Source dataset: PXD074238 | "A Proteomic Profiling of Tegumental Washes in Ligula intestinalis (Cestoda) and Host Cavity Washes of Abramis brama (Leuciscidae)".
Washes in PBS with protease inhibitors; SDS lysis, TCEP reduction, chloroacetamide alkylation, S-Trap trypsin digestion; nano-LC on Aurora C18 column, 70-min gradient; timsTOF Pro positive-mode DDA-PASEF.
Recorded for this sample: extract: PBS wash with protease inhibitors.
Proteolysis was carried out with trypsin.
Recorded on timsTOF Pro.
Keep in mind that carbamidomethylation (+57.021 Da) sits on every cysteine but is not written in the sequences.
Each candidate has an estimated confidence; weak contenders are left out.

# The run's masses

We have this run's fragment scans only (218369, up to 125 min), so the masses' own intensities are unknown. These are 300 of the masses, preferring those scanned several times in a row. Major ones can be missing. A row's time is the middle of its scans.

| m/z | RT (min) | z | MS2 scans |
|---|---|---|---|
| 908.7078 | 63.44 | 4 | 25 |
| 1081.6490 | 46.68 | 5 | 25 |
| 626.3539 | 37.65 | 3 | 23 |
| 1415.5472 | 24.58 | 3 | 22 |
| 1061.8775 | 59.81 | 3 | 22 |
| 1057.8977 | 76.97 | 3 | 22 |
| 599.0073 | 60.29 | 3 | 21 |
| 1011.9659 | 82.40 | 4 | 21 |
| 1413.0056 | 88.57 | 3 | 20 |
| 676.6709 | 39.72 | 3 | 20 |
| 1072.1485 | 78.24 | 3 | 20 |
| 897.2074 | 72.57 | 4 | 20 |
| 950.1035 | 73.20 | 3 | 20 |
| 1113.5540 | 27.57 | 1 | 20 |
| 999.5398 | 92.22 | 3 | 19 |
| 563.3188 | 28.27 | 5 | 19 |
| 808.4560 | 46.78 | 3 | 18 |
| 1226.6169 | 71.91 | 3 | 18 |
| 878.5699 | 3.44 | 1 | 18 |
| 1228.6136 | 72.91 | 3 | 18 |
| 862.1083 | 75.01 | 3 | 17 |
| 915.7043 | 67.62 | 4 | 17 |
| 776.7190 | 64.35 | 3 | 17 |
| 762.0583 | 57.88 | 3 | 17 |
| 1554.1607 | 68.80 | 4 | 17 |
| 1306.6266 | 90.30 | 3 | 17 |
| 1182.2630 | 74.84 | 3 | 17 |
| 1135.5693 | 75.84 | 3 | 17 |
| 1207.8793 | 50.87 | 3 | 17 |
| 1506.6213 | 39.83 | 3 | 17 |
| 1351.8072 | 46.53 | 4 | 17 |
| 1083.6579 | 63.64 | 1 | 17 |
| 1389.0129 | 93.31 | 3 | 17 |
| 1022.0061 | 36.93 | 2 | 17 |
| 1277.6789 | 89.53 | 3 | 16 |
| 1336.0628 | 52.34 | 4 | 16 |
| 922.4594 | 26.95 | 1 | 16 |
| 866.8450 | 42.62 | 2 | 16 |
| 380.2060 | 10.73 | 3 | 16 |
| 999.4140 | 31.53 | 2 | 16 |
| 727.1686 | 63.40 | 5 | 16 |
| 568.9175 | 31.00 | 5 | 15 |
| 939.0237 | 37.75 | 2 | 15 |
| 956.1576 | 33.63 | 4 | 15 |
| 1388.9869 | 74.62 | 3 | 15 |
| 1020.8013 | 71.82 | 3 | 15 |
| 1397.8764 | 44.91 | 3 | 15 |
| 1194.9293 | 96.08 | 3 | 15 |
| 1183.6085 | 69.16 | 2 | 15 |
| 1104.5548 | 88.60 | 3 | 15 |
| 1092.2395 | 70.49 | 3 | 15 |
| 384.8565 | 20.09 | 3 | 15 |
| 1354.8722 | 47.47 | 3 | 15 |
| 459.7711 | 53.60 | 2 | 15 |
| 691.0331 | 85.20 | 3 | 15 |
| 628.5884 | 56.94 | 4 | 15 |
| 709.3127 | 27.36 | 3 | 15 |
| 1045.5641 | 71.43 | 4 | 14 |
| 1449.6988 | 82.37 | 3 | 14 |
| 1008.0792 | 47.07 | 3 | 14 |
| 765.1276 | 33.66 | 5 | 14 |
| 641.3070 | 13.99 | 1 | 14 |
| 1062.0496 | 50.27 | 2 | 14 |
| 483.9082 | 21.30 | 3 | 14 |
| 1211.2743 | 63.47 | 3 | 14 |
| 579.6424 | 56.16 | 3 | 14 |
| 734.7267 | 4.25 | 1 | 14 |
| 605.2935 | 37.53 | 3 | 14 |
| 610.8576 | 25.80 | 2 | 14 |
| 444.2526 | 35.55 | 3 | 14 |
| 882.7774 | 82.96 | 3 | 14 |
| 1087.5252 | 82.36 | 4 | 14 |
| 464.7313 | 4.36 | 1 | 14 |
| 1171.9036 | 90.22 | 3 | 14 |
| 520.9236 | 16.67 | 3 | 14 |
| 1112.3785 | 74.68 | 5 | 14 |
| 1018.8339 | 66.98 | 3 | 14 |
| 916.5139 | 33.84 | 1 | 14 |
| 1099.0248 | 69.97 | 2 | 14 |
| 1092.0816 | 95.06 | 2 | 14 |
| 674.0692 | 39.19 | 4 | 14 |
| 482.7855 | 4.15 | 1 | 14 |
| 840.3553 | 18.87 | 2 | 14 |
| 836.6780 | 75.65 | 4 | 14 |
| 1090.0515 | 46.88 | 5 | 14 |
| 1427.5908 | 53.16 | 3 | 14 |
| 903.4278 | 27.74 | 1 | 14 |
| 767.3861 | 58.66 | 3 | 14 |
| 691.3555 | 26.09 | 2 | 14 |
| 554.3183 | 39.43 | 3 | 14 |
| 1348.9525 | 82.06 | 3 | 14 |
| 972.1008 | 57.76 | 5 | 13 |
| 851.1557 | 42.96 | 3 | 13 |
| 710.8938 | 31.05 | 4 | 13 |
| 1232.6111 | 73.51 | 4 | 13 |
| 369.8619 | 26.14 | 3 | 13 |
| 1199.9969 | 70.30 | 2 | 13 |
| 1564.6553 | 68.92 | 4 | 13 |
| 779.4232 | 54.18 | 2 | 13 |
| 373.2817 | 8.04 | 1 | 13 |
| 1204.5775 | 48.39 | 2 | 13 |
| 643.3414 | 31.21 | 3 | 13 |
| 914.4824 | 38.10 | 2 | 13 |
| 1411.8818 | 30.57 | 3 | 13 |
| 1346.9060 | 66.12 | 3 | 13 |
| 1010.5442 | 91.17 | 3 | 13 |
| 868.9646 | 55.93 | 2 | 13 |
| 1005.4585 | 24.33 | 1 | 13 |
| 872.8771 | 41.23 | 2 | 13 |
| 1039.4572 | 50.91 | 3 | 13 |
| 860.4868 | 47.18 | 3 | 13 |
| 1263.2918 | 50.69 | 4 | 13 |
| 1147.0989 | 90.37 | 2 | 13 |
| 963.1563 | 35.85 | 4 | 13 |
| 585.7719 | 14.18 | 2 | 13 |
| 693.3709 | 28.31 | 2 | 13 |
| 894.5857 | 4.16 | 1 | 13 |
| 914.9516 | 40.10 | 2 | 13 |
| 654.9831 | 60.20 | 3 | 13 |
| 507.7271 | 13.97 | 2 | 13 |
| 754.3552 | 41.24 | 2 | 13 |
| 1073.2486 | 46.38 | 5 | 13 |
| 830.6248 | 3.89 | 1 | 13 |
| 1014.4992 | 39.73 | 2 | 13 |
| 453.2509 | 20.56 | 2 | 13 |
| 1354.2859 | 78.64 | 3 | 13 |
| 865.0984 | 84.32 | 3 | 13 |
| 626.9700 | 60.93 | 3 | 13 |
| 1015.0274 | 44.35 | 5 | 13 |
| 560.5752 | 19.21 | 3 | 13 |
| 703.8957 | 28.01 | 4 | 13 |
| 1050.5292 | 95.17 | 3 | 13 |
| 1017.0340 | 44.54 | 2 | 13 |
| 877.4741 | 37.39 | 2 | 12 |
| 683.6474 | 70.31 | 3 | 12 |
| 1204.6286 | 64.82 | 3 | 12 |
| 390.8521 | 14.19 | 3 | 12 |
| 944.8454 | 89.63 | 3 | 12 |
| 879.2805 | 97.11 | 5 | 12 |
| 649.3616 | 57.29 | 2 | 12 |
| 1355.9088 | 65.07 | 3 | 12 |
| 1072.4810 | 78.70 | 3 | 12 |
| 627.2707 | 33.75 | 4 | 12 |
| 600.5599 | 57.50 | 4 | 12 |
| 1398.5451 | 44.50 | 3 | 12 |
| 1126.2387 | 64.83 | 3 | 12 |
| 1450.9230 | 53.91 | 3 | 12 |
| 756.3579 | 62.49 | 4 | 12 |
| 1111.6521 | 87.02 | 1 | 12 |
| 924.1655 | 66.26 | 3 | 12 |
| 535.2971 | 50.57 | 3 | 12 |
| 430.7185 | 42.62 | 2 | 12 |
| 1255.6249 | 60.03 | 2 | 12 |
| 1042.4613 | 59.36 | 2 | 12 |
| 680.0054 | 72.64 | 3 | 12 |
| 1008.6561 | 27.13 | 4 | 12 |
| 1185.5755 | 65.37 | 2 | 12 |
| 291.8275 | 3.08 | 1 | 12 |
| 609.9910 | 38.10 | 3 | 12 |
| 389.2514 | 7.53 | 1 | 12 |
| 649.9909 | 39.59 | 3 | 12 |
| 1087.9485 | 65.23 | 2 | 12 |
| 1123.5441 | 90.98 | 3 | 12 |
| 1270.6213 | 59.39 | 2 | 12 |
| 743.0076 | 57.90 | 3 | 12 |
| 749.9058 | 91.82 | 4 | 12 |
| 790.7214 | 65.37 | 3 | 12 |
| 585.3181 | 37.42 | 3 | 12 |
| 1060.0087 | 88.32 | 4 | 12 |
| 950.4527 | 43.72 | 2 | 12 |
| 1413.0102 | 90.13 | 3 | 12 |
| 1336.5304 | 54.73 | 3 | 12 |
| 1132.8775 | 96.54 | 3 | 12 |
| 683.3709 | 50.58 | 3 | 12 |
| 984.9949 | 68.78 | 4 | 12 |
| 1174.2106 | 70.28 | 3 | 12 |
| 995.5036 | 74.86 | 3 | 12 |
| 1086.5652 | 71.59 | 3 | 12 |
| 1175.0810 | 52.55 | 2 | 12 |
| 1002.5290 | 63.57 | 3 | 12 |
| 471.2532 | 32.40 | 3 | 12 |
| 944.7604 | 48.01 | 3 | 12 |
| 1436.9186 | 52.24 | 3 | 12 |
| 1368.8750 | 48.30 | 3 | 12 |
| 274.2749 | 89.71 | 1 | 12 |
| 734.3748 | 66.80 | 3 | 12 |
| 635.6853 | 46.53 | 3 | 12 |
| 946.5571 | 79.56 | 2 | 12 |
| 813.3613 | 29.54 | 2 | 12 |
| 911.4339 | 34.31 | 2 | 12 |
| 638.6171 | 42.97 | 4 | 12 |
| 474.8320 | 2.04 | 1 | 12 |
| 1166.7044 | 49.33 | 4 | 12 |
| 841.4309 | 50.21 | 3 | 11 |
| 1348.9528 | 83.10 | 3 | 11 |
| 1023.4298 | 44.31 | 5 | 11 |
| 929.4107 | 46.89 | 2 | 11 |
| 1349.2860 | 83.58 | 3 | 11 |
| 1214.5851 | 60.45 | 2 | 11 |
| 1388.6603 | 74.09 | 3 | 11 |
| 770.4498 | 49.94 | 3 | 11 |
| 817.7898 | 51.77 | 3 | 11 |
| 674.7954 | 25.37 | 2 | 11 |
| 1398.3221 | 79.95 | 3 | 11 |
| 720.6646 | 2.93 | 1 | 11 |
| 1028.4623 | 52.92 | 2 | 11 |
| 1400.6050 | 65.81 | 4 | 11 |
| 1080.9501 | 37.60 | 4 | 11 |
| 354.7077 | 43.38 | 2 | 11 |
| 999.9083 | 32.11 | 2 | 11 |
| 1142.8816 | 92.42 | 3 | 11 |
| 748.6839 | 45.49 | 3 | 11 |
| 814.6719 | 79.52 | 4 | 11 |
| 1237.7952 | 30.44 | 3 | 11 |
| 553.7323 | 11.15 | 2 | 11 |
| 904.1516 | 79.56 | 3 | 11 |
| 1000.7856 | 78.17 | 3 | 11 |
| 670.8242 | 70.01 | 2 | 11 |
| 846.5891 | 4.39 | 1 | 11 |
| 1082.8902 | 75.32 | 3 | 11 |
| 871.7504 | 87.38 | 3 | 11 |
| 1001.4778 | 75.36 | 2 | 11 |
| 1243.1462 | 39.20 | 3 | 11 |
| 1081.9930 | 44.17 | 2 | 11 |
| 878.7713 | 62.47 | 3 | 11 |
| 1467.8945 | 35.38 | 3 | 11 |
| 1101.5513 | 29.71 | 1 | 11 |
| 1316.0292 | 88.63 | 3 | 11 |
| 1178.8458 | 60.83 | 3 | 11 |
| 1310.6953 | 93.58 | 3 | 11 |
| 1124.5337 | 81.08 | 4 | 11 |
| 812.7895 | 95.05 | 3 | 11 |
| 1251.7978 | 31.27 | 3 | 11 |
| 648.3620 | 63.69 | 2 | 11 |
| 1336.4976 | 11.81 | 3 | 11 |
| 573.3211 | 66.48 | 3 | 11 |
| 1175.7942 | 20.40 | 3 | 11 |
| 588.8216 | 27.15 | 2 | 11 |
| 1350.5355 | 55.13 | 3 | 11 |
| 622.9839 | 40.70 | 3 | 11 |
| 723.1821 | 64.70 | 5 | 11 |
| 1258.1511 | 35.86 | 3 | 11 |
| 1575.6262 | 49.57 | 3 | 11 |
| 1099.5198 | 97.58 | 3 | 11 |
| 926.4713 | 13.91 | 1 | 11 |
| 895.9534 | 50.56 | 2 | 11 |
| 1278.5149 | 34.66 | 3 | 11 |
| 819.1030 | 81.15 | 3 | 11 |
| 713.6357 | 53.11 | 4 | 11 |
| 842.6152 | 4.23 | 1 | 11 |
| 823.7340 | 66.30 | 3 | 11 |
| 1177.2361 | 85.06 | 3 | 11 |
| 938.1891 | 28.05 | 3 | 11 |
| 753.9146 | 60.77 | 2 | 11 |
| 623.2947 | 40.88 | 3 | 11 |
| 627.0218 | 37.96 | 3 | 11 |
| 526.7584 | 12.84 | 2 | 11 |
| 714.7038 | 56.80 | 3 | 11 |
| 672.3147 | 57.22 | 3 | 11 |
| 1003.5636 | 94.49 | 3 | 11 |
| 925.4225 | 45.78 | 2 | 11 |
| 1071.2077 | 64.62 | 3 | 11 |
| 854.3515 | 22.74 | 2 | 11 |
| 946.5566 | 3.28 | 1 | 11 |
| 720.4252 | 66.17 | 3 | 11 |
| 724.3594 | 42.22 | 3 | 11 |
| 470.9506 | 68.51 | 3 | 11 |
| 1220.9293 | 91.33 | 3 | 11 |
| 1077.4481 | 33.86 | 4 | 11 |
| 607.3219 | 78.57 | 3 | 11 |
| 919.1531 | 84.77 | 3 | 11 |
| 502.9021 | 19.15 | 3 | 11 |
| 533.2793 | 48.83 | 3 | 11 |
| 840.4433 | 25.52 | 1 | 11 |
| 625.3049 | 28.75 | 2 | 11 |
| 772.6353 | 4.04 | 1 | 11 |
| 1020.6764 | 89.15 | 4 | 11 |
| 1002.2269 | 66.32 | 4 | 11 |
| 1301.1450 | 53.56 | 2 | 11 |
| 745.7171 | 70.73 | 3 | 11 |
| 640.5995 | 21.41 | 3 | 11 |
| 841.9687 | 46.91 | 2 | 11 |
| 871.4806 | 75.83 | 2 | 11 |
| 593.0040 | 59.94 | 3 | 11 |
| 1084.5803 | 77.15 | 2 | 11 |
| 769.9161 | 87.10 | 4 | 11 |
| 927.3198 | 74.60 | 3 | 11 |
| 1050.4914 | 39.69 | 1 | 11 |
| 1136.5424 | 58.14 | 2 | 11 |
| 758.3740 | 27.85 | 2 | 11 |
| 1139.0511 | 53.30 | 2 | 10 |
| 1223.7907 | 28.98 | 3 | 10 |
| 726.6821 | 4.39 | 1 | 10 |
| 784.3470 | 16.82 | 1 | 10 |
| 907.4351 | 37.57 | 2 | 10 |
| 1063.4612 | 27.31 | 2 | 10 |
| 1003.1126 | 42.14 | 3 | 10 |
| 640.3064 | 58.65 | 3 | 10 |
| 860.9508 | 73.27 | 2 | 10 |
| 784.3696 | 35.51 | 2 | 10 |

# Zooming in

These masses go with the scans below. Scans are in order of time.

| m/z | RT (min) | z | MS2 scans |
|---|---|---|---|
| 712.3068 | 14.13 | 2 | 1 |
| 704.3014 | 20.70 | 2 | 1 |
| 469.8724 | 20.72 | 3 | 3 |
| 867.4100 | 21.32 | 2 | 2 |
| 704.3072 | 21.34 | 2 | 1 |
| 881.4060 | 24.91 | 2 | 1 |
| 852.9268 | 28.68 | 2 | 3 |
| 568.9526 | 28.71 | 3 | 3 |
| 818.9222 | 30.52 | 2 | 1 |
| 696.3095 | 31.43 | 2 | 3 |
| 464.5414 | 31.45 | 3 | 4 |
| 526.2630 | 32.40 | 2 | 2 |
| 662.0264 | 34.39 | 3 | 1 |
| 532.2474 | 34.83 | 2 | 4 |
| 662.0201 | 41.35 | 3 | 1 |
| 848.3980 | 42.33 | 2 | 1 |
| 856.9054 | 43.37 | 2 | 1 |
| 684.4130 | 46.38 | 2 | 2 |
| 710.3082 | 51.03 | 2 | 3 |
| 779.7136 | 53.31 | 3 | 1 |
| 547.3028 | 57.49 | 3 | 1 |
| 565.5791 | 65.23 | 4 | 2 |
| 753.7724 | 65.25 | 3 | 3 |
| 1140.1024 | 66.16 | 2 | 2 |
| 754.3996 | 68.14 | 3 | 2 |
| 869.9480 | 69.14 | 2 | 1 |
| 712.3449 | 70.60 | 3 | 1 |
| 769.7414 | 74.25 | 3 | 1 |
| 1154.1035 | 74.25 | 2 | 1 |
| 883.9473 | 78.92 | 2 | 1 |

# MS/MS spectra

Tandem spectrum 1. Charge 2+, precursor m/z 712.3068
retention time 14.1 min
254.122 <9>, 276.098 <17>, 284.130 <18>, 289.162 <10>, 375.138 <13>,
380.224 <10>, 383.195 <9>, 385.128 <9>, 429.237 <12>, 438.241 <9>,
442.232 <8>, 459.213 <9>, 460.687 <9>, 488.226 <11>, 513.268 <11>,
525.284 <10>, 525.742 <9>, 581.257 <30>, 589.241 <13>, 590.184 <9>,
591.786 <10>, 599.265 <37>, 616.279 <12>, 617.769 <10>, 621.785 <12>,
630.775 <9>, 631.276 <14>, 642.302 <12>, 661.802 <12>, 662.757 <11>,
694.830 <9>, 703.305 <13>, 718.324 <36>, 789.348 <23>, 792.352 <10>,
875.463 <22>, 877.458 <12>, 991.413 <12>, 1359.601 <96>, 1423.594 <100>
Fragment matches:
581.257 → y5
718.324 → y6
789.348 → y7
662.757 → y11 2+
375.138 → b3
488.226 → b4
630.775 → y11-CH4SO 2+
703.305 → p-H2O 2+
1423.594 → p
631.276 → y11-CH4SO 2+ isotope
Putative peptide: VCDLM[Oxidation]AHM[Oxidation]ASKE
ID confidence: firm

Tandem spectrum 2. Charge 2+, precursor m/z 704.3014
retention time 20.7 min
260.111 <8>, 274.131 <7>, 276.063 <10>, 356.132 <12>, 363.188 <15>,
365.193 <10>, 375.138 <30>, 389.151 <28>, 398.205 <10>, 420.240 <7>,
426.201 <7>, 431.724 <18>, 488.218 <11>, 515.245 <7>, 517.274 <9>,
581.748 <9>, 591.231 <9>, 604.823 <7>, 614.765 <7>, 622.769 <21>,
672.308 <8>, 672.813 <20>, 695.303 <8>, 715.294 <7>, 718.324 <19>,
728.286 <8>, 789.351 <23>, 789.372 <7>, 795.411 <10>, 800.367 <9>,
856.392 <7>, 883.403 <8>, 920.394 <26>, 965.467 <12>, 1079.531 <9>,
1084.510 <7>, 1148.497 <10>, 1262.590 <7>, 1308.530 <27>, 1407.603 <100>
Relative to scan 1, the neutral mass is about 16.01 Da lighter. Shared peaks include scan 1's b3, b4, y6 and y7.
Fragment matches:
363.188 → y3
718.324 → y6
789.351 → y7
920.394 → y8
1148.497 → y10
1308.530 → y11
260.111 → b2
375.138 → b3
488.218 → b4
1084.510 → y10-CH4SO
672.308 → p-CH4SO 2+
695.303 → p-H2O 2+
1407.603 → p
389.151 → CDL internal
Putative peptide: VCDLMAHM[Oxidation]ASKE
ID confidence: firm

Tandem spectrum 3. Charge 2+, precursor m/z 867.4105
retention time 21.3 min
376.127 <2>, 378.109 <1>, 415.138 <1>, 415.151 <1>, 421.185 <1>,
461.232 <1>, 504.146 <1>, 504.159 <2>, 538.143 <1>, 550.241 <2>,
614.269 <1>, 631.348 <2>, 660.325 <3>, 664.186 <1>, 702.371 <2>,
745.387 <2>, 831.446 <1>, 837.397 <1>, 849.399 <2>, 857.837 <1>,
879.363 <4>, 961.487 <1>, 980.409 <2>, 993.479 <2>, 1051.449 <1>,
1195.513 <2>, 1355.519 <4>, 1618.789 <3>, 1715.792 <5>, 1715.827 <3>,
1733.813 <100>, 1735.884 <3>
Fragment matches:
461.232 → y4
631.348 → y6
745.387 → y14 2+
1618.789 → y15
660.325 → b6
415.151 → b4-H2O
Putative peptide: DESTKVDEAQAVQDAK
ID confidence: good

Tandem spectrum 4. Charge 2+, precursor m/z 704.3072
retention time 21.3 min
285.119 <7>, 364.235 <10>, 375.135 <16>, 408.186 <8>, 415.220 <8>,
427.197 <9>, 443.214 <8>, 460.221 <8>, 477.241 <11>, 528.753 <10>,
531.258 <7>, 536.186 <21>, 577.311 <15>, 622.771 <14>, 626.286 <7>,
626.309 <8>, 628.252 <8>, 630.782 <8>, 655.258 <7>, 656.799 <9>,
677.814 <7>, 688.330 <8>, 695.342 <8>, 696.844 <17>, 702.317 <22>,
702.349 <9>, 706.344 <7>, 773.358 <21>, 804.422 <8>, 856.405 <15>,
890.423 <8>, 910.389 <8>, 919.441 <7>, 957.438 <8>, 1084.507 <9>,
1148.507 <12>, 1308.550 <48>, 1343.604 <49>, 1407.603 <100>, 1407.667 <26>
Same precursor as scan 2. A modification may sit on another residue here, which would move the fragments between the two sites. The peaks in common include that scan's b3, y10 and y11.
Fragment matches:
702.317 → y6
773.358 → y7
1148.507 → y10
1308.550 → y11
375.135 → b3
630.782 → b11 2+
1084.507 → y10-CH4SO
910.389 → b8-CH4SO
1407.603 → p
536.186 → CDLM[Oxidation] internal
Putative peptide: VCDLM[Oxidation]AHMASKE
ID confidence: firm

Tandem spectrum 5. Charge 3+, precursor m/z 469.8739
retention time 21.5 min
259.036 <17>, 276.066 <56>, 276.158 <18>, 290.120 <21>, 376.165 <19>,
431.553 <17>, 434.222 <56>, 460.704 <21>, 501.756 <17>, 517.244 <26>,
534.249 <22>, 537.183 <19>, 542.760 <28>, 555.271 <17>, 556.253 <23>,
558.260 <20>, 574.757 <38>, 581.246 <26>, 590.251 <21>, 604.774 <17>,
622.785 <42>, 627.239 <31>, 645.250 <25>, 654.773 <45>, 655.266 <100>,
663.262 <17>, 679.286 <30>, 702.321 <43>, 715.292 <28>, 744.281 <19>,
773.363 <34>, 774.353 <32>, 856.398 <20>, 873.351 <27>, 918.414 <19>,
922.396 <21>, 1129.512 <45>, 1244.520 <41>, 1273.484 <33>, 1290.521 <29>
Relative to scan 1, the neutral mass is about 16.00 Da lighter. Moved by the same mass, divided by the ion's charge: scan 1's y6 to 702.321, y7 to 773.363, y11 2+ to 654.773.
Fragment matches:
276.158 → y2
434.222 → y4
702.321 → y6
773.363 → y7
460.704 → y8 2+
517.244 → y9 2+
574.757 → y10 2+
654.773 → y11 2+
856.398 → y8-CH4SO
542.760 → y10-CH4SO 2+
1290.521 → y11-H2O
Putative peptide: VCDLM[Oxidation]AHMASKE
ID confidence: firm

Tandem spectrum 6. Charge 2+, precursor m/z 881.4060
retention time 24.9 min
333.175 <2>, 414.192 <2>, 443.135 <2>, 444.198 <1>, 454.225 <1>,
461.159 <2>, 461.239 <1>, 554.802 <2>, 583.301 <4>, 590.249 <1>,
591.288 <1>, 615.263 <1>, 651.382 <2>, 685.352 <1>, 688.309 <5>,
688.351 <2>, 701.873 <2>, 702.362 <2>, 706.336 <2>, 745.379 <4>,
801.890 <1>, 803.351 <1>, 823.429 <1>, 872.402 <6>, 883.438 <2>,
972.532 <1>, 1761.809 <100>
Fragment matches:
333.175 → y3
461.239 → y4
701.873 → y13 2+
745.379 → y14 2+
461.159 → b4
688.309 → b6
803.351 → b7
443.135 → b4-H2O
706.336 → b13-H2O 2+
872.402 → p-H2O 2+
Putative peptide: [Formyl]-DESTKVDEAQAVQDAK
ID confidence: speculative

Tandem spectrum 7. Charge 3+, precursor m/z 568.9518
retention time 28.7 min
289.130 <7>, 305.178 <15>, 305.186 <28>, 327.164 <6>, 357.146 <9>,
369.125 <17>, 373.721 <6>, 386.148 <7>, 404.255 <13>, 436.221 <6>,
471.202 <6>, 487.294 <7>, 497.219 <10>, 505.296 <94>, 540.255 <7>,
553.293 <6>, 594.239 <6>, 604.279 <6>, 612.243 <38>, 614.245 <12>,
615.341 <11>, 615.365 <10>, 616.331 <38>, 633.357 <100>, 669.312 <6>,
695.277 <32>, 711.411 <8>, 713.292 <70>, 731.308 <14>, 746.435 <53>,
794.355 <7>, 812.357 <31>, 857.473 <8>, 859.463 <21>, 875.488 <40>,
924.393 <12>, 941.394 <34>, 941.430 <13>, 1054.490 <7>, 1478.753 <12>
Fragment matches:
305.186 → y3
404.255 → y4
505.296 → y5
633.357 → y6
746.435 → y7
373.721 → y7 2+
875.488 → y8
1478.753 → y13
731.308 → b6
487.294 → y5-H2O
615.341 → y6-H2O
616.331 → y6-NH3
857.473 → y8-H2O
369.125 → b3-H2O
497.219 → b4-H2O
612.243 → b5-H2O
713.292 → b6-H2O
357.146 → b6-H2O 2+
812.357 → b7-H2O
941.394 → b8-H2O
471.202 → b8-H2O 2+
1054.490 → b9-H2O
Putative peptide: EPCKDTVEIQTVTGK
ID confidence: firm

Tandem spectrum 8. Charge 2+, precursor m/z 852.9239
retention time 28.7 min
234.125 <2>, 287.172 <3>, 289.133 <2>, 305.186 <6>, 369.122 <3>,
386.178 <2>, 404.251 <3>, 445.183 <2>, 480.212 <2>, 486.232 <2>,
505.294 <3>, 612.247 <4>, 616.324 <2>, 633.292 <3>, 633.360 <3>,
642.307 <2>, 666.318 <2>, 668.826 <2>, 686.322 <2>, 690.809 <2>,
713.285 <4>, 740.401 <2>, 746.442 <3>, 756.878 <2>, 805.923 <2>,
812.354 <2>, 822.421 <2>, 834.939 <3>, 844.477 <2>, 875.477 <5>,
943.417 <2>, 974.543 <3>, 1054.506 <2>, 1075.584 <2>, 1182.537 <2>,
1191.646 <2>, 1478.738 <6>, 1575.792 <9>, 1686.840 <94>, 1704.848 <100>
Same neutral mass as scan 7, at another charge and at about the same time. Recurring here: that scan's y3, y4, y5, y6, y7, y8 and y13.
Fragment matches:
305.186 → y3
404.251 → y4
505.294 → y5
633.360 → y6
746.442 → y7
875.477 → y8
974.543 → y9
1075.584 → y10
1478.738 → y13
1575.792 → y14
480.212 → b8 2+
287.172 → y3-H2O
616.324 → y6-NH3
369.122 → b3-H2O
612.247 → b5-H2O
713.285 → b6-H2O
812.354 → b7-H2O
1054.506 → b9-H2O
1182.537 → b10-H2O
642.307 → b11-H2O 2+
Putative peptide: EPCKDTVEIQTVTGK
ID confidence: firm

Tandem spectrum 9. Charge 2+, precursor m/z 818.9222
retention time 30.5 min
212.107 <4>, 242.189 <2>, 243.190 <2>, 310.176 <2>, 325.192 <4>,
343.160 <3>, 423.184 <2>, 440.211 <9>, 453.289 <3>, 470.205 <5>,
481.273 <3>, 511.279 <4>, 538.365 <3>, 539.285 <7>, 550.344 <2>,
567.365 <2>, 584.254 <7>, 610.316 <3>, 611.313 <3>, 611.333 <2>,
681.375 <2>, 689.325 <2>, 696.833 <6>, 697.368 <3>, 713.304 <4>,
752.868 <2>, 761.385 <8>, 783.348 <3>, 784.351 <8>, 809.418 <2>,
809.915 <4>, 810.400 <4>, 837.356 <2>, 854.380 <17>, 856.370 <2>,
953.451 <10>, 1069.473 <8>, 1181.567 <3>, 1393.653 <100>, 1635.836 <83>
Fragment matches:
310.176 → y2
470.205 → y3
584.254 → y4
783.348 → y6
854.380 → y7
953.451 → y8
837.356 → y7-NH3
752.868 → y13-H2O 2+
809.418 → p-H2O 2+
809.915 → p-NH3 2+
1635.836 → p
784.351 → y6 isotope
Putative peptide: LDQRIGVAAQNCYK selected as M+1
ID confidence: good

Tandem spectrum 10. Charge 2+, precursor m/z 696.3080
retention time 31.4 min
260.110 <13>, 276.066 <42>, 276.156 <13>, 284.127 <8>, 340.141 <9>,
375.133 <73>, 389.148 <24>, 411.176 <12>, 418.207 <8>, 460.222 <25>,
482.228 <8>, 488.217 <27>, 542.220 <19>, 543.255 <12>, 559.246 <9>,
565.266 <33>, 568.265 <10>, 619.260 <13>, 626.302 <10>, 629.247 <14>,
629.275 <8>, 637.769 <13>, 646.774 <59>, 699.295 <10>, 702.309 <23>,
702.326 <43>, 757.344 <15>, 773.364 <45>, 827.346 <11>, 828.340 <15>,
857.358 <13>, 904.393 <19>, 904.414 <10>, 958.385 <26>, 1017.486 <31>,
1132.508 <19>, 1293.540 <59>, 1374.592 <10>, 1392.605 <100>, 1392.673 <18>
Against scan 2, this peptide measures about 15.99 Da lighter. Shared peaks include that scan's b2, b3 and b4. Shifted by that mass: that scan's y6 to 702.326, y7 to 773.364, y8 to 904.393, y10 to 1132.508.
Fragment matches:
276.156 → y2
565.266 → y5
702.326 → y6
773.364 → y7
904.393 → y8
1017.486 → y9
1132.508 → y10
646.774 → y11 2+
260.110 → b2
375.133 → b3
488.217 → b4
619.260 → b5
827.346 → b7
958.385 → b8
637.769 → y11-H2O 2+
460.222 → a4
276.066 → CD internal
340.141 → MAH internal
389.148 → CDL internal
Putative peptide: VCDLMAHMASKE
ID confidence: firm

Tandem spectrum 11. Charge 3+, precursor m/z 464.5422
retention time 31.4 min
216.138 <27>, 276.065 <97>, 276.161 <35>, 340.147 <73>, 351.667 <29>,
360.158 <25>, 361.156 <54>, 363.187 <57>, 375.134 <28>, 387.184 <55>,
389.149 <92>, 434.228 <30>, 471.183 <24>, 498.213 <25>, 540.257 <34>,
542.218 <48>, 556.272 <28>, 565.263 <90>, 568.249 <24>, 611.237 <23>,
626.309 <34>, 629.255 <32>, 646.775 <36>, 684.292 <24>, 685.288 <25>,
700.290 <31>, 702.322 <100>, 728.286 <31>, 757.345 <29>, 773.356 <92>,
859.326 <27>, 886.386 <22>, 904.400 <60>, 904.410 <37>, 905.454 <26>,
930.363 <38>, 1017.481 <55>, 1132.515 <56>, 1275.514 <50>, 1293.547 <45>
Same neutral mass as scan 10, in a different charge state and at about the same time. The peaks in common include scan 10's y2, y5, y6, y7, y8, y9, y10 and y11 2+.
Fragment matches:
276.161 → y2
363.187 → y3
434.228 → y4
565.263 → y5
702.322 → y6
351.667 → y6 2+
773.356 → y7
387.184 → y7 2+
904.400 → y8
1017.481 → y9
1132.515 → y10
646.775 → y11 2+
375.134 → b3
685.288 → y6-NH3
886.386 → y8-H2O
1275.514 → y11-NH3
276.065 → CD internal
360.158 → DLM internal
389.149 → CDL internal
471.183 → MAHM internal
Putative peptide: VCDLMAHMASKE
ID confidence: firm

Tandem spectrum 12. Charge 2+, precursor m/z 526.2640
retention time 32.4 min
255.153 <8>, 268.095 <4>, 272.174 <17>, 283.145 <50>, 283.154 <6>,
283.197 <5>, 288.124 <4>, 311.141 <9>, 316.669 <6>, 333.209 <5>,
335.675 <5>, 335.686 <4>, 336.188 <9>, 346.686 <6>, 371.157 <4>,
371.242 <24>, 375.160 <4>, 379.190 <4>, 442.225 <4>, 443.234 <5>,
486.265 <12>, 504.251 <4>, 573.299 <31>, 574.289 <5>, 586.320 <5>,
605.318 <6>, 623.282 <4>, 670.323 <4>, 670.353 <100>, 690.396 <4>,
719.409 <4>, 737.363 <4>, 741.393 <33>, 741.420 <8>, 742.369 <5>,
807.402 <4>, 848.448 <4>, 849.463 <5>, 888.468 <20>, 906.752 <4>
Fragment matches:
272.174 → y2
371.242 → y3
486.265 → y4
573.299 → y5
670.353 → y6
335.675 → y6 2+
741.393 → y7
888.468 → y8
311.141 → b2
283.145 → a2
371.157 → APSD internal
Putative peptide: YFAPSDVPR
ID confidence: firm

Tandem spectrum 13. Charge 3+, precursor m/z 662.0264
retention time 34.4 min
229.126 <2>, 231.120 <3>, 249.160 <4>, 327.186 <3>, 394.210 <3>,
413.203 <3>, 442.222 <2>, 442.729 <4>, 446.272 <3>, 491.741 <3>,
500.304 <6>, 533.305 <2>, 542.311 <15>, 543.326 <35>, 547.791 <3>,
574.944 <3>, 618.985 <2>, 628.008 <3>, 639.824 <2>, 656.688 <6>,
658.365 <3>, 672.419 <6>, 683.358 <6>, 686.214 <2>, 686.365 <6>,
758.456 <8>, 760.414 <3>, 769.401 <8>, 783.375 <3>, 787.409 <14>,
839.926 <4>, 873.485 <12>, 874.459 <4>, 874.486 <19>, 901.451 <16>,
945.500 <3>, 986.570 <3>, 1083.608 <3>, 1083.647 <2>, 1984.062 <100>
Fragment matches:
446.272 → y4
543.326 → y5
758.456 → y7
873.485 → y8
986.570 → y9
1083.608 → y10
542.311 → y10 2+
500.304 → b4
686.365 → b6
787.409 → b7
394.210 → b7 2+
901.451 → b8
533.305 → y10-H2O 2+
769.401 → b7-H2O
442.222 → b8-H2O 2+
547.791 → b10-NH3 2+
839.926 → b16-H2O 2+
1984.062 → p
413.203 → PIDS internal
Putative peptide: RVMLGETNPIDSKPGTIR
ID confidence: firm

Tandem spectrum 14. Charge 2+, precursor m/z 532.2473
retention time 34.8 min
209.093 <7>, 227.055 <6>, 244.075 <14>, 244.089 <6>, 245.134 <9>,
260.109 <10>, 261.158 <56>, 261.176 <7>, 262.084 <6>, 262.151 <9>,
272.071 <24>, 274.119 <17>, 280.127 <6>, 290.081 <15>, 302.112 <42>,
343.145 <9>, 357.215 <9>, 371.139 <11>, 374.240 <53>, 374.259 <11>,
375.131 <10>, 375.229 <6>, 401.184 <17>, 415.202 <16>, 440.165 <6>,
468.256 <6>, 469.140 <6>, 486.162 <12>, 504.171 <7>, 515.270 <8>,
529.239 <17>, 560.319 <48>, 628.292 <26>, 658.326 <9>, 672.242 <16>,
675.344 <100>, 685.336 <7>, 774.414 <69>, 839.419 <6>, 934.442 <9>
Fragment matches:
261.158 → y2
374.240 → y3
560.319 → y4
675.344 → y5
774.414 → y6
934.442 → y7
290.081 → b2
504.171 → b4
357.215 → y3-NH3
658.326 → y5-NH3
272.071 → b2-H2O
371.139 → b3-H2O
486.162 → b4-H2O
672.242 → b5-H2O
262.084 → a2
274.119 → DW-CO internal
302.112 → DW internal
375.131 → CVD internal
401.184 → VDW internal
529.239 → DWLN internal
Putative peptide: ECVDWLNK
ID confidence: firm

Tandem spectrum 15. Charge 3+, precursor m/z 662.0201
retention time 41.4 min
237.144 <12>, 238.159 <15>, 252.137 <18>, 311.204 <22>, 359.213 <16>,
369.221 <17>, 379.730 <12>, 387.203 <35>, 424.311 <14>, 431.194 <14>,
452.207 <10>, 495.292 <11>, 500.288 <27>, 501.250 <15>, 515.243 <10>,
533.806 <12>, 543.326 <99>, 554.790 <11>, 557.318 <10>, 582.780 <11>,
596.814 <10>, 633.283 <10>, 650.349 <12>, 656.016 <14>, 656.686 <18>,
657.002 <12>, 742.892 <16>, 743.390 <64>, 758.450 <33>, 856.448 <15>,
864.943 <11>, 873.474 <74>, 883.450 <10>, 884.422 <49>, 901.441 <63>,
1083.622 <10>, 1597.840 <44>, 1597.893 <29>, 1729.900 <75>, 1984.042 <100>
Same precursor as scan 13, but 7 min later. Recurring here: scan 13's b8, y5, y7, y8 and y10.
Fragment matches:
543.326 → y5
758.450 → y7
379.730 → y7 2+
873.474 → y8
1083.622 → y10
742.892 → y14 2+
1597.840 → y15
864.943 → y16 2+
557.318 → b5
901.441 → b8
856.448 → y8-NH3
533.806 → y10-NH3 2+
883.450 → b8-H2O
884.422 → b8-NH3
656.016 → p-H2O 3+
431.194 → MLGE internal
Putative peptide: RVMLGETNPIDSKPGTIR
ID confidence: good

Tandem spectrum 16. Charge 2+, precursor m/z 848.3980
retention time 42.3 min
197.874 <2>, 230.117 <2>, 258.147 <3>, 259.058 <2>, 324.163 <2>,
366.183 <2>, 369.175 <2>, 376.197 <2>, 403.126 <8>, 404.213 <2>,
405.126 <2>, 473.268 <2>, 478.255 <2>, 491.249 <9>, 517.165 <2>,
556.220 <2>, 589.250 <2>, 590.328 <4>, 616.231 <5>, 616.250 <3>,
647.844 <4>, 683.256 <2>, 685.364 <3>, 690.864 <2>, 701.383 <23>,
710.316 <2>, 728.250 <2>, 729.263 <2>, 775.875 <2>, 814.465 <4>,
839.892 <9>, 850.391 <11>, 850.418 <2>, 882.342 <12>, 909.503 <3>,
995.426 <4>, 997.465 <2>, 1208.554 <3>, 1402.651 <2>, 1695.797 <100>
Fragment matches:
404.213 → y3
814.465 → y7
590.328 → y10 2+
403.126 → b3
517.165 → b4
616.231 → b5
882.342 → b7
258.147 → y2-H2O
728.250 → b6-NH3
1402.651 → b12-H2O
839.892 → p-NH3 2+
1695.797 → p
Putative peptide: [Formyl]-NMENVEHVPLTQEK
ID confidence: tentative

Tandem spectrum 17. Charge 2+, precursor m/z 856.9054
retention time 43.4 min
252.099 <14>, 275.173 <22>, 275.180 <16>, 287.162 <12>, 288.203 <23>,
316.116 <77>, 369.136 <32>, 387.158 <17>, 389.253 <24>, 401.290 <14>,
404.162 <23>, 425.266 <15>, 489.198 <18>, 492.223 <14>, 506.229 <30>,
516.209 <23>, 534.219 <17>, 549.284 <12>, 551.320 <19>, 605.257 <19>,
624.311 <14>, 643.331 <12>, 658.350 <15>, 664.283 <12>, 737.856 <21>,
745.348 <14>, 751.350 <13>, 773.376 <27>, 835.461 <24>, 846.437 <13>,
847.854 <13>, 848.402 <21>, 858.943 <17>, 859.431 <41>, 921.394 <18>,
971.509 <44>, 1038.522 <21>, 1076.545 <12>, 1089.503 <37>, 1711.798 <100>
Fragment matches: no assignments
Putative peptide: no confident match

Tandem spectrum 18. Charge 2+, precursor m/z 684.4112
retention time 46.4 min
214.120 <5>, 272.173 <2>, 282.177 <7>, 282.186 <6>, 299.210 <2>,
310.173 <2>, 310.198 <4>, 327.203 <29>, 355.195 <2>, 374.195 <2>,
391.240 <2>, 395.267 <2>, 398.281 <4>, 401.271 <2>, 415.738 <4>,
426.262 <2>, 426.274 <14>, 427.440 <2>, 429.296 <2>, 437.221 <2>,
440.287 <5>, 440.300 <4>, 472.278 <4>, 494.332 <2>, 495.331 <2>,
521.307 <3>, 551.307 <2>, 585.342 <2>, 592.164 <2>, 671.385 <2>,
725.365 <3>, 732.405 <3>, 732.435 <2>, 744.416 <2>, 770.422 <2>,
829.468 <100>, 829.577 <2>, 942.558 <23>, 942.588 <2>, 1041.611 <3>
Fragment matches:
272.173 → y2
585.342 → y5
732.405 → y6
829.468 → y7
942.558 → y8
1041.611 → y9
521.307 → y9 2+
214.120 → b2
327.203 → b3
426.274 → b4
310.173 → b3-NH3
299.210 → a3
440.287 → NLVI internal
Putative peptide: VNLVIPFQGKPR
ID confidence: firm

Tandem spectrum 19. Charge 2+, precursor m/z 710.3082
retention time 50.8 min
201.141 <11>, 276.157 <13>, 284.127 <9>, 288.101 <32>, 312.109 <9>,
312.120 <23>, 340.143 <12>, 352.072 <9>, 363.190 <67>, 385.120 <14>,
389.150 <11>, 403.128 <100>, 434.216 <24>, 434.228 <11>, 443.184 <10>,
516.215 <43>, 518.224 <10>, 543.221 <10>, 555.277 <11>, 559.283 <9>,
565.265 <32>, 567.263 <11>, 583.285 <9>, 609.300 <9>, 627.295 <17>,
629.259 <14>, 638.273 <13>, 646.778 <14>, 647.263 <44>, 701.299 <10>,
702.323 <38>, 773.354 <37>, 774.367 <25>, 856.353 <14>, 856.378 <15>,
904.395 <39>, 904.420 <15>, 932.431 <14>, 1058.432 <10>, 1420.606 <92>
Against scan 11, the neutral mass is about 28.00 Da heavier. Recurring here: that scan's y2, y3, y4, y5, y6, y7, y8 and y11 2+. Shifted by that mass: scan 11's b3 to 403.128.
Fragment matches:
276.157 → y2
363.190 → y3
434.228 → y4
565.265 → y5
702.323 → y6
773.354 → y7
904.395 → y8
646.778 → y11 2+
288.101 → b2
403.128 → b3
516.215 → b4
647.263 → b5
638.273 → y11-NH3 2+
385.120 → b3-H2O
701.299 → p-H2O 2+
340.143 → MAH internal
389.150 → CDL internal
Putative peptide: [Formyl]-VCDLMAHMASKE
ID confidence: good

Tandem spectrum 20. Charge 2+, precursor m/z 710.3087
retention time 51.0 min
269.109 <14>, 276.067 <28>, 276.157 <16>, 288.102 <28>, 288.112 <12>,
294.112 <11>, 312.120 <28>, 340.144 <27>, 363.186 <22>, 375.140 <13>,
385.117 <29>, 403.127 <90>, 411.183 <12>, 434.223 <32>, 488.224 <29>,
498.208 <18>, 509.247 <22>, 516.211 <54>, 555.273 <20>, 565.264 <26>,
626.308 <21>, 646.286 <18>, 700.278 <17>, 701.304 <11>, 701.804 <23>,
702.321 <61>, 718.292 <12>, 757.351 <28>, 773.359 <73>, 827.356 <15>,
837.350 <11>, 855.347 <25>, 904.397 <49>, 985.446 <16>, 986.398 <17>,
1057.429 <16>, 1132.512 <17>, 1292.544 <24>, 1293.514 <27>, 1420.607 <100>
The same precursor as scan 19 and at about the same time. Recurring here: scan 19's b4, y2, y3, y4, y5, y6, y7 and y8.
Fragment matches:
276.157 → y2
363.186 → y3
434.223 → y4
565.264 → y5
702.321 → y6
773.359 → y7
904.397 → y8
509.247 → y9 2+
1132.512 → y10
1292.544 → y11
288.102 → b2
403.127 → b3
516.211 → b4
718.292 → b6
855.347 → b7
986.398 → b8
1057.429 → b9
385.117 → b3-H2O
498.208 → b4-H2O
700.278 → b6-H2O
837.350 → b7-H2O
375.140 → a3
827.356 → a7
701.304 → p-H2O 2+
701.804 → p-NH3 2+
269.109 → HM internal
276.067 → CD internal
340.144 → MAH internal
411.183 → AHMA internal
Putative peptide: [Formyl]-VCDLMAHMASKE
ID confidence: good

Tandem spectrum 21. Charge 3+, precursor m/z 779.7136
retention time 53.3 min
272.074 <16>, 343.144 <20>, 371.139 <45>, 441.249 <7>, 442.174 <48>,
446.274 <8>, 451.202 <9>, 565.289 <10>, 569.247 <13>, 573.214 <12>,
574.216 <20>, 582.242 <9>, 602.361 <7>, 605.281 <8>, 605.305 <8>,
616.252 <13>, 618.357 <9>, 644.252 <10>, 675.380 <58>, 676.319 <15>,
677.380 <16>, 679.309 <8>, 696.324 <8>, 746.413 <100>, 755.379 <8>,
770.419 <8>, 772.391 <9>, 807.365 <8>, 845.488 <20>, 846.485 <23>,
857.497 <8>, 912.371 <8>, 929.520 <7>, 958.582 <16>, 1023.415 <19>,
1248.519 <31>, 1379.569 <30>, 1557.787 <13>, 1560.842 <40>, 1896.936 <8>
Fragment matches: no assignments
Putative peptide: no confident match

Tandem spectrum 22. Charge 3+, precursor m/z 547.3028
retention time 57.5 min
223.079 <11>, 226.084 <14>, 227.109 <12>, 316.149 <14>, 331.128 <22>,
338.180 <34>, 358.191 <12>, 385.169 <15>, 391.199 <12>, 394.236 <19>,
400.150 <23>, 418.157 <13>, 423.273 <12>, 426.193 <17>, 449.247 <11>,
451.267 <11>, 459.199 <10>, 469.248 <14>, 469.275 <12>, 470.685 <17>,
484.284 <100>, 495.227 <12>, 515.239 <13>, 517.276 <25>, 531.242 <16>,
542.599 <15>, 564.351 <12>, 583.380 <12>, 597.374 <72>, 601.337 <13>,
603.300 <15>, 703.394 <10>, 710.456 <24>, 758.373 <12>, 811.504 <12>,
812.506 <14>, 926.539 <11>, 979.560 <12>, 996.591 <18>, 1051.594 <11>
Fragment matches:
484.284 → y4
597.374 → y5
710.456 → y6
811.504 → y7
996.591 → y9
316.149 → b3
531.242 → b5
979.560 → y9-NH3
426.193 → b4-H2O
338.180 → ISH internal
418.157 → SDQS internal
451.267 → IISH internal
Putative peptide: ISDQSLANTIISHLK
ID confidence: firm

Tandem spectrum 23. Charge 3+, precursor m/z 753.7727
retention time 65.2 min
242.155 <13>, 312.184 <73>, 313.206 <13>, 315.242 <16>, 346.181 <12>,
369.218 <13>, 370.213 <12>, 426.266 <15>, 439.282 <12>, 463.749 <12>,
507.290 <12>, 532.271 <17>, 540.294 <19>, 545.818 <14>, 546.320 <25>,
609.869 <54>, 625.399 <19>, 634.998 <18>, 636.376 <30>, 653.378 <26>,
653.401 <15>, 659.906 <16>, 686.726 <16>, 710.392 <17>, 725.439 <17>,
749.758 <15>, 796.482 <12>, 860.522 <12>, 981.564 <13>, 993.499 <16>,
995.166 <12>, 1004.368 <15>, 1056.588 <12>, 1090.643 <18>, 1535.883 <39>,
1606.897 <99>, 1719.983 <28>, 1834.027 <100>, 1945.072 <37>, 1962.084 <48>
Fragment matches: no assignments
Putative peptide: no confident match

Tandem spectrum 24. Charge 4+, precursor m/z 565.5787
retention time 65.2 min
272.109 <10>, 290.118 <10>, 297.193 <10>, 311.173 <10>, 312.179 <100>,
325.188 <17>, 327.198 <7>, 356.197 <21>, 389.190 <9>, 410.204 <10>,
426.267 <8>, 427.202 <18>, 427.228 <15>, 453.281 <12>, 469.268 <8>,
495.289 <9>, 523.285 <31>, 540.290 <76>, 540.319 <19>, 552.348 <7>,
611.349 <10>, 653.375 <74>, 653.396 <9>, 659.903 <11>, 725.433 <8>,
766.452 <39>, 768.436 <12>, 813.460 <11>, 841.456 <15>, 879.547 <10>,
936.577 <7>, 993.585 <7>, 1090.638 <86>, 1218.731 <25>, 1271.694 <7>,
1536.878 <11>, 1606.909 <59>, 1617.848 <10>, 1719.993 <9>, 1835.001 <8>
Fragment matches: no assignments
Putative peptide: no reliable match

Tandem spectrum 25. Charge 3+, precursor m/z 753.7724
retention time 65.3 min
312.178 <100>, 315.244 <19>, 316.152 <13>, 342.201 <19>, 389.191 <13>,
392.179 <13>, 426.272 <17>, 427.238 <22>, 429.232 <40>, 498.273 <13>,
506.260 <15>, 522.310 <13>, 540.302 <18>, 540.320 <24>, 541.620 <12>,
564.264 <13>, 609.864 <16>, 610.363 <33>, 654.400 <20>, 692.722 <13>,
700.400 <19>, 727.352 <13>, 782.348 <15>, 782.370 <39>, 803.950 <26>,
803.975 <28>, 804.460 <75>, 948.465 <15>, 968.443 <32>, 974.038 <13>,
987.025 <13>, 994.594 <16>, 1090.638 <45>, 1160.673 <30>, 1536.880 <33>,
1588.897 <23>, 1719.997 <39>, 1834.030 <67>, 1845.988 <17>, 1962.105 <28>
Fragment matches:
312.178 → y2
1090.638 → y10
803.950 → y15 2+
1834.030 → y17
1962.105 → y18
426.272 → b4
540.320 → b5
803.975 → b16 2+
1719.997 → b17
522.310 → b5-H2O
1588.897 → b16-H2O
342.201 → IID internal
Putative peptide: LALQNIGSMVK[Methyl]PGGILIIDHR
ID confidence: speculative

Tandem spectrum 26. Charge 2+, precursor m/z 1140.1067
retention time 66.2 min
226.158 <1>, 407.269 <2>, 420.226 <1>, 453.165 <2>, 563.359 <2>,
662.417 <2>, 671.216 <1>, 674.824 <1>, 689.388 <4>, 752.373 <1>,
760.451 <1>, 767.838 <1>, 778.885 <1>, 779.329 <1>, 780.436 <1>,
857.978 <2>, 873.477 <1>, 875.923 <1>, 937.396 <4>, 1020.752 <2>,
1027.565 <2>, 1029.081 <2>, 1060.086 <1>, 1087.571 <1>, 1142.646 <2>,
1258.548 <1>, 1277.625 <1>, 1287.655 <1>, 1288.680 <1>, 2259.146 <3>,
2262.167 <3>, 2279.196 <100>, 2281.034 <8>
Fragment matches:
662.417 → y6
779.329 → b7
937.396 → b9
2279.196 → p
Putative peptide: YPNFGEAASKPDGLAVVGVFLK
ID confidence: tentative

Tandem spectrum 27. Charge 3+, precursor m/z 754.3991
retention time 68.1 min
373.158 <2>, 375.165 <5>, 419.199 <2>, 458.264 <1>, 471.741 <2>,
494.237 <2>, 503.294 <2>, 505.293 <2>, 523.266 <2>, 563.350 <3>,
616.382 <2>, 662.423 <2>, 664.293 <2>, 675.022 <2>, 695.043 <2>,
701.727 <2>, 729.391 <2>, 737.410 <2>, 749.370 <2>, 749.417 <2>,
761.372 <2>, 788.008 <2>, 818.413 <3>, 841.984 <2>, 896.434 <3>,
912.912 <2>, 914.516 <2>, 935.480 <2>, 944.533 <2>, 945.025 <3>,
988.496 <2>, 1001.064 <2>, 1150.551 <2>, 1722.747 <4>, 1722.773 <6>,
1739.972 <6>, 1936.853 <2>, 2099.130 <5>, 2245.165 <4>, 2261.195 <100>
Fragment matches:
563.350 → y5
662.423 → y6
841.984 → y17 2+
1739.972 → y18
1001.064 → y20 2+
375.165 → b3
2261.195 → p
Putative peptide: YPNFGEAASKPD[Dehydrated]GLAVVGVFLK
ID confidence: speculative
Alternatives: YPNFGEAAS[Dehydrated]KPDGLAVVGVFLK - speculative; YPNFGE[Dehydrated]AASKPDGLAVVGVFLK - speculative

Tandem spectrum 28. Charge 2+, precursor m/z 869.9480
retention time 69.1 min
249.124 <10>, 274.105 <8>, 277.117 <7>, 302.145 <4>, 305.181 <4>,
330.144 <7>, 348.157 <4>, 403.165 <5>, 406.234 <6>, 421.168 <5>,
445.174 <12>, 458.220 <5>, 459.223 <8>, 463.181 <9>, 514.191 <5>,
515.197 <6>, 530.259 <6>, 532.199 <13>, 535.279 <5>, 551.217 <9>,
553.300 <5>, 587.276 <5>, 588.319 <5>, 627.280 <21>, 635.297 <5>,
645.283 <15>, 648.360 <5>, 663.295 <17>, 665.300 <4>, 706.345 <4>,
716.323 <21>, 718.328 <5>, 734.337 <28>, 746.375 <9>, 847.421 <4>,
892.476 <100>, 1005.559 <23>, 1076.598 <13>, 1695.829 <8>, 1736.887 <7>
Fragment matches:
305.181 → y3
406.234 → y4
535.279 → y5
648.360 → y6
892.476 → y8
1005.559 → y9
1076.598 → y10
277.117 → b2
348.157 → b3
463.181 → b4
663.295 → b6
734.337 → b7
847.421 → b8
330.144 → b3-H2O
445.174 → b4-H2O
532.199 → b5-H2O
645.283 → b6-H2O
716.323 → b7-H2O
249.124 → a2
274.105 → ADS internal
421.168 → FADS internal
Putative peptide: EFADSLAIPFLETSAK
ID confidence: firm

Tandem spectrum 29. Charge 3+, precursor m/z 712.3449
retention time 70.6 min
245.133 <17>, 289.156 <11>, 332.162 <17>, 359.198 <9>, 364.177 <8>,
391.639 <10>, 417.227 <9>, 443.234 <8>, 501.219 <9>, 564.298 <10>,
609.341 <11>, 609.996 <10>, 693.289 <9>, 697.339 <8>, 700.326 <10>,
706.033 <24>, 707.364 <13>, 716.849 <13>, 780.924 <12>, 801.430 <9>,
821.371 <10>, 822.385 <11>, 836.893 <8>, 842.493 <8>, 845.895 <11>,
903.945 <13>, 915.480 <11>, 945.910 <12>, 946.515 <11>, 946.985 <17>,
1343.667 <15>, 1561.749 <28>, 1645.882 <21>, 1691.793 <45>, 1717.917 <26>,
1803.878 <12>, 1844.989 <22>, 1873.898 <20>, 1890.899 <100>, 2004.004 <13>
Fragment matches:
693.289 → y5
821.371 → y6
716.849 → y11 2+
1561.749 → y12
845.895 → y13 2+
1803.878 → y14
1890.899 → y15
2004.004 → y16
245.133 → b2
332.162 → b3
836.893 → y13-H2O 2+
1873.898 → y15-NH3
501.219 → LEEE internal
Putative peptide: MISLEEELQQIKEEMER
ID confidence: firm

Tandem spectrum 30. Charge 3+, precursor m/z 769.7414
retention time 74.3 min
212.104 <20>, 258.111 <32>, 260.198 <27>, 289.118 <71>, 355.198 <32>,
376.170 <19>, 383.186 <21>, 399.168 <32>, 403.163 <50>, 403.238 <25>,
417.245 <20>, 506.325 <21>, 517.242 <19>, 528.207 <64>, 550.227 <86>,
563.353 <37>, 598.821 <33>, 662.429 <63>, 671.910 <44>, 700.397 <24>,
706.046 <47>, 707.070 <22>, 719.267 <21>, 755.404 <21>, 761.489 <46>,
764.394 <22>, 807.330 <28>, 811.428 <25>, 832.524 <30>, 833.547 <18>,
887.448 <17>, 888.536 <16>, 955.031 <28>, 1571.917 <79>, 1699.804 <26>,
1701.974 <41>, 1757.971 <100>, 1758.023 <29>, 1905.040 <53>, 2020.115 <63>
Fragment matches:
260.198 → y2
506.325 → y4
563.353 → y5
662.429 → y6
761.489 → y7
832.524 → y8
671.910 → y13 2+
1571.917 → y16
1757.971 → y18
1905.040 → y19
706.046 → y21 3+
289.118 → b2
403.163 → b3
550.227 → b4
807.330 → b7
719.267 → b6-NH3
212.104 → PN internal
417.245 → GVFL internal
Putative peptide: [Formyl]-YPNFGEAASKPDGLAVVGVFLK
ID confidence: good

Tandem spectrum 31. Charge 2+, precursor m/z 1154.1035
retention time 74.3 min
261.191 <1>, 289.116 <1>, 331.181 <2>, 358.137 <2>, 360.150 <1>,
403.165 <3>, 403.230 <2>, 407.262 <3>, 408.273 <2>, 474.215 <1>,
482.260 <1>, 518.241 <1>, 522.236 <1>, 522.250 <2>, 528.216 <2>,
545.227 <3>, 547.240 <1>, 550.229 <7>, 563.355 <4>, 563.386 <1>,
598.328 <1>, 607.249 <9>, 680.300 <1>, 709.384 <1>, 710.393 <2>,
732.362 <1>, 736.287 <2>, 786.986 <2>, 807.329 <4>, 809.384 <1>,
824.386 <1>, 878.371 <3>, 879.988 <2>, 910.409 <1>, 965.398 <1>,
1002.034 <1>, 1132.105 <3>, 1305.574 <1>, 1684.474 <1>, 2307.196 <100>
The same neutral mass as scan 30, in a different charge state and at about the same time. The peaks in common include that scan's b2, b3, b4, b7 and y5.
Fragment matches:
407.262 → y3
563.355 → y5
289.116 → b2
403.165 → b3
550.229 → b4
607.249 → b5
736.287 → b6
807.329 → b7
878.371 → b8
965.398 → b9
1305.574 → b12
522.236 → a4
2307.196 → p
Putative peptide: [Formyl]-YPNFGEAASKPDGLAVVGVFLK
ID confidence: good

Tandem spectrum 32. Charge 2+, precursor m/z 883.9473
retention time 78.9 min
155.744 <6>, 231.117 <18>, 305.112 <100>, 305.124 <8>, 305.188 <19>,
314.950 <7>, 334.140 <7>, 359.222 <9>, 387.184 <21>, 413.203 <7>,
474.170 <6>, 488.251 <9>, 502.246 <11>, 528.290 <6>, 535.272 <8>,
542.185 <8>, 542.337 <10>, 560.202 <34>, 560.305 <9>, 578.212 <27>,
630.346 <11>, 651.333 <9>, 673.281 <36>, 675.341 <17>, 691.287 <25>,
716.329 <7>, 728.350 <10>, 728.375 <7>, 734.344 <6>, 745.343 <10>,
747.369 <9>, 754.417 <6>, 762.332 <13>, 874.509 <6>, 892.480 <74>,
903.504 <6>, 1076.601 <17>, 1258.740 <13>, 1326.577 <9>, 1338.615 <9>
Fragment matches:
535.272 → y5
892.480 → y8
1076.601 → y10
305.112 → b2
578.212 → b5
691.287 → b6
762.332 → b7
630.346 → y6-H2O
560.202 → b5-H2O
673.281 → b6-H2O
334.140 → FAD internal
675.341 → PFLETS internal
Putative peptide: [Formyl]-EFADSLAIPFLETSAK
ID confidence: tentative

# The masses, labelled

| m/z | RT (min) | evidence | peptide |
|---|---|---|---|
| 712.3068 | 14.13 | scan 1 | VCDLM[Oxidation]AHM[Oxidation]ASKE |
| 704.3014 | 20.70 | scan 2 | VCDLMAHM[Oxidation]ASKE |
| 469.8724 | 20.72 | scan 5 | VCDLM[Oxidation]AHMASKE |
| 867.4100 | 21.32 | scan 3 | DESTKVDEAQAVQDAK |
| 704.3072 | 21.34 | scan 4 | VCDLM[Oxidation]AHMASKE |
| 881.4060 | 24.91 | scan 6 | [Formyl]-DESTKVDEAQAVQDAK (only a guess) |
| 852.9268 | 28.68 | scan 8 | EPCKDTVEIQTVTGK |
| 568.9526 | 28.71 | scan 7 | EPCKDTVEIQTVTGK |
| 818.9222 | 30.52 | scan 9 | LDQRIGVAAQNCYK selected as M+1 |
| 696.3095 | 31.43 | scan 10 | VCDLMAHMASKE |
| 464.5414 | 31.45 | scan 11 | VCDLMAHMASKE |
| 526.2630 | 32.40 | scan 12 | YFAPSDVPR |
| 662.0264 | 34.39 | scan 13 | RVMLGETNPIDSKPGTIR |
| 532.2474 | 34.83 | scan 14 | ECVDWLNK |
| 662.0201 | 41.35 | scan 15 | RVMLGETNPIDSKPGTIR |
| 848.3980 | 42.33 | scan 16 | [Formyl]-NMENVEHVPLTQEK (only a guess) |
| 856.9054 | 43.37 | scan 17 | unknown |
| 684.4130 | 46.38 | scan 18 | VNLVIPFQGKPR |
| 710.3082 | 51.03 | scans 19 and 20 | [Formyl]-VCDLMAHMASKE |
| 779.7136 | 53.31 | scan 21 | unknown |
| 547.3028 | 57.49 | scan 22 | ISDQSLANTIISHLK |
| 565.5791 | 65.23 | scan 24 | unknown |
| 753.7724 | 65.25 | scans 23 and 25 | LALQNIGSMVK[Methyl]PGGILIIDHR (only a guess) |
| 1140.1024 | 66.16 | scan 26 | YPNFGEAASKPDGLAVVGVFLK (uncertain) |
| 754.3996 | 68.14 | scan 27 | YPNFGEAASKPD[Dehydrated]GLAVVGVFLK (only a guess) |
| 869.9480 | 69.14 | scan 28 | EFADSLAIPFLETSAK |
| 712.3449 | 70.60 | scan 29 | MISLEEELQQIKEEMER |
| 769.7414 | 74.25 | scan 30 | [Formyl]-YPNFGEAASKPDGLAVVGVFLK |
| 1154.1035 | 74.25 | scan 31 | [Formyl]-YPNFGEAASKPDGLAVVGVFLK |
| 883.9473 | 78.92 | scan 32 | [Formyl]-EFADSLAIPFLETSAK (only a guess) |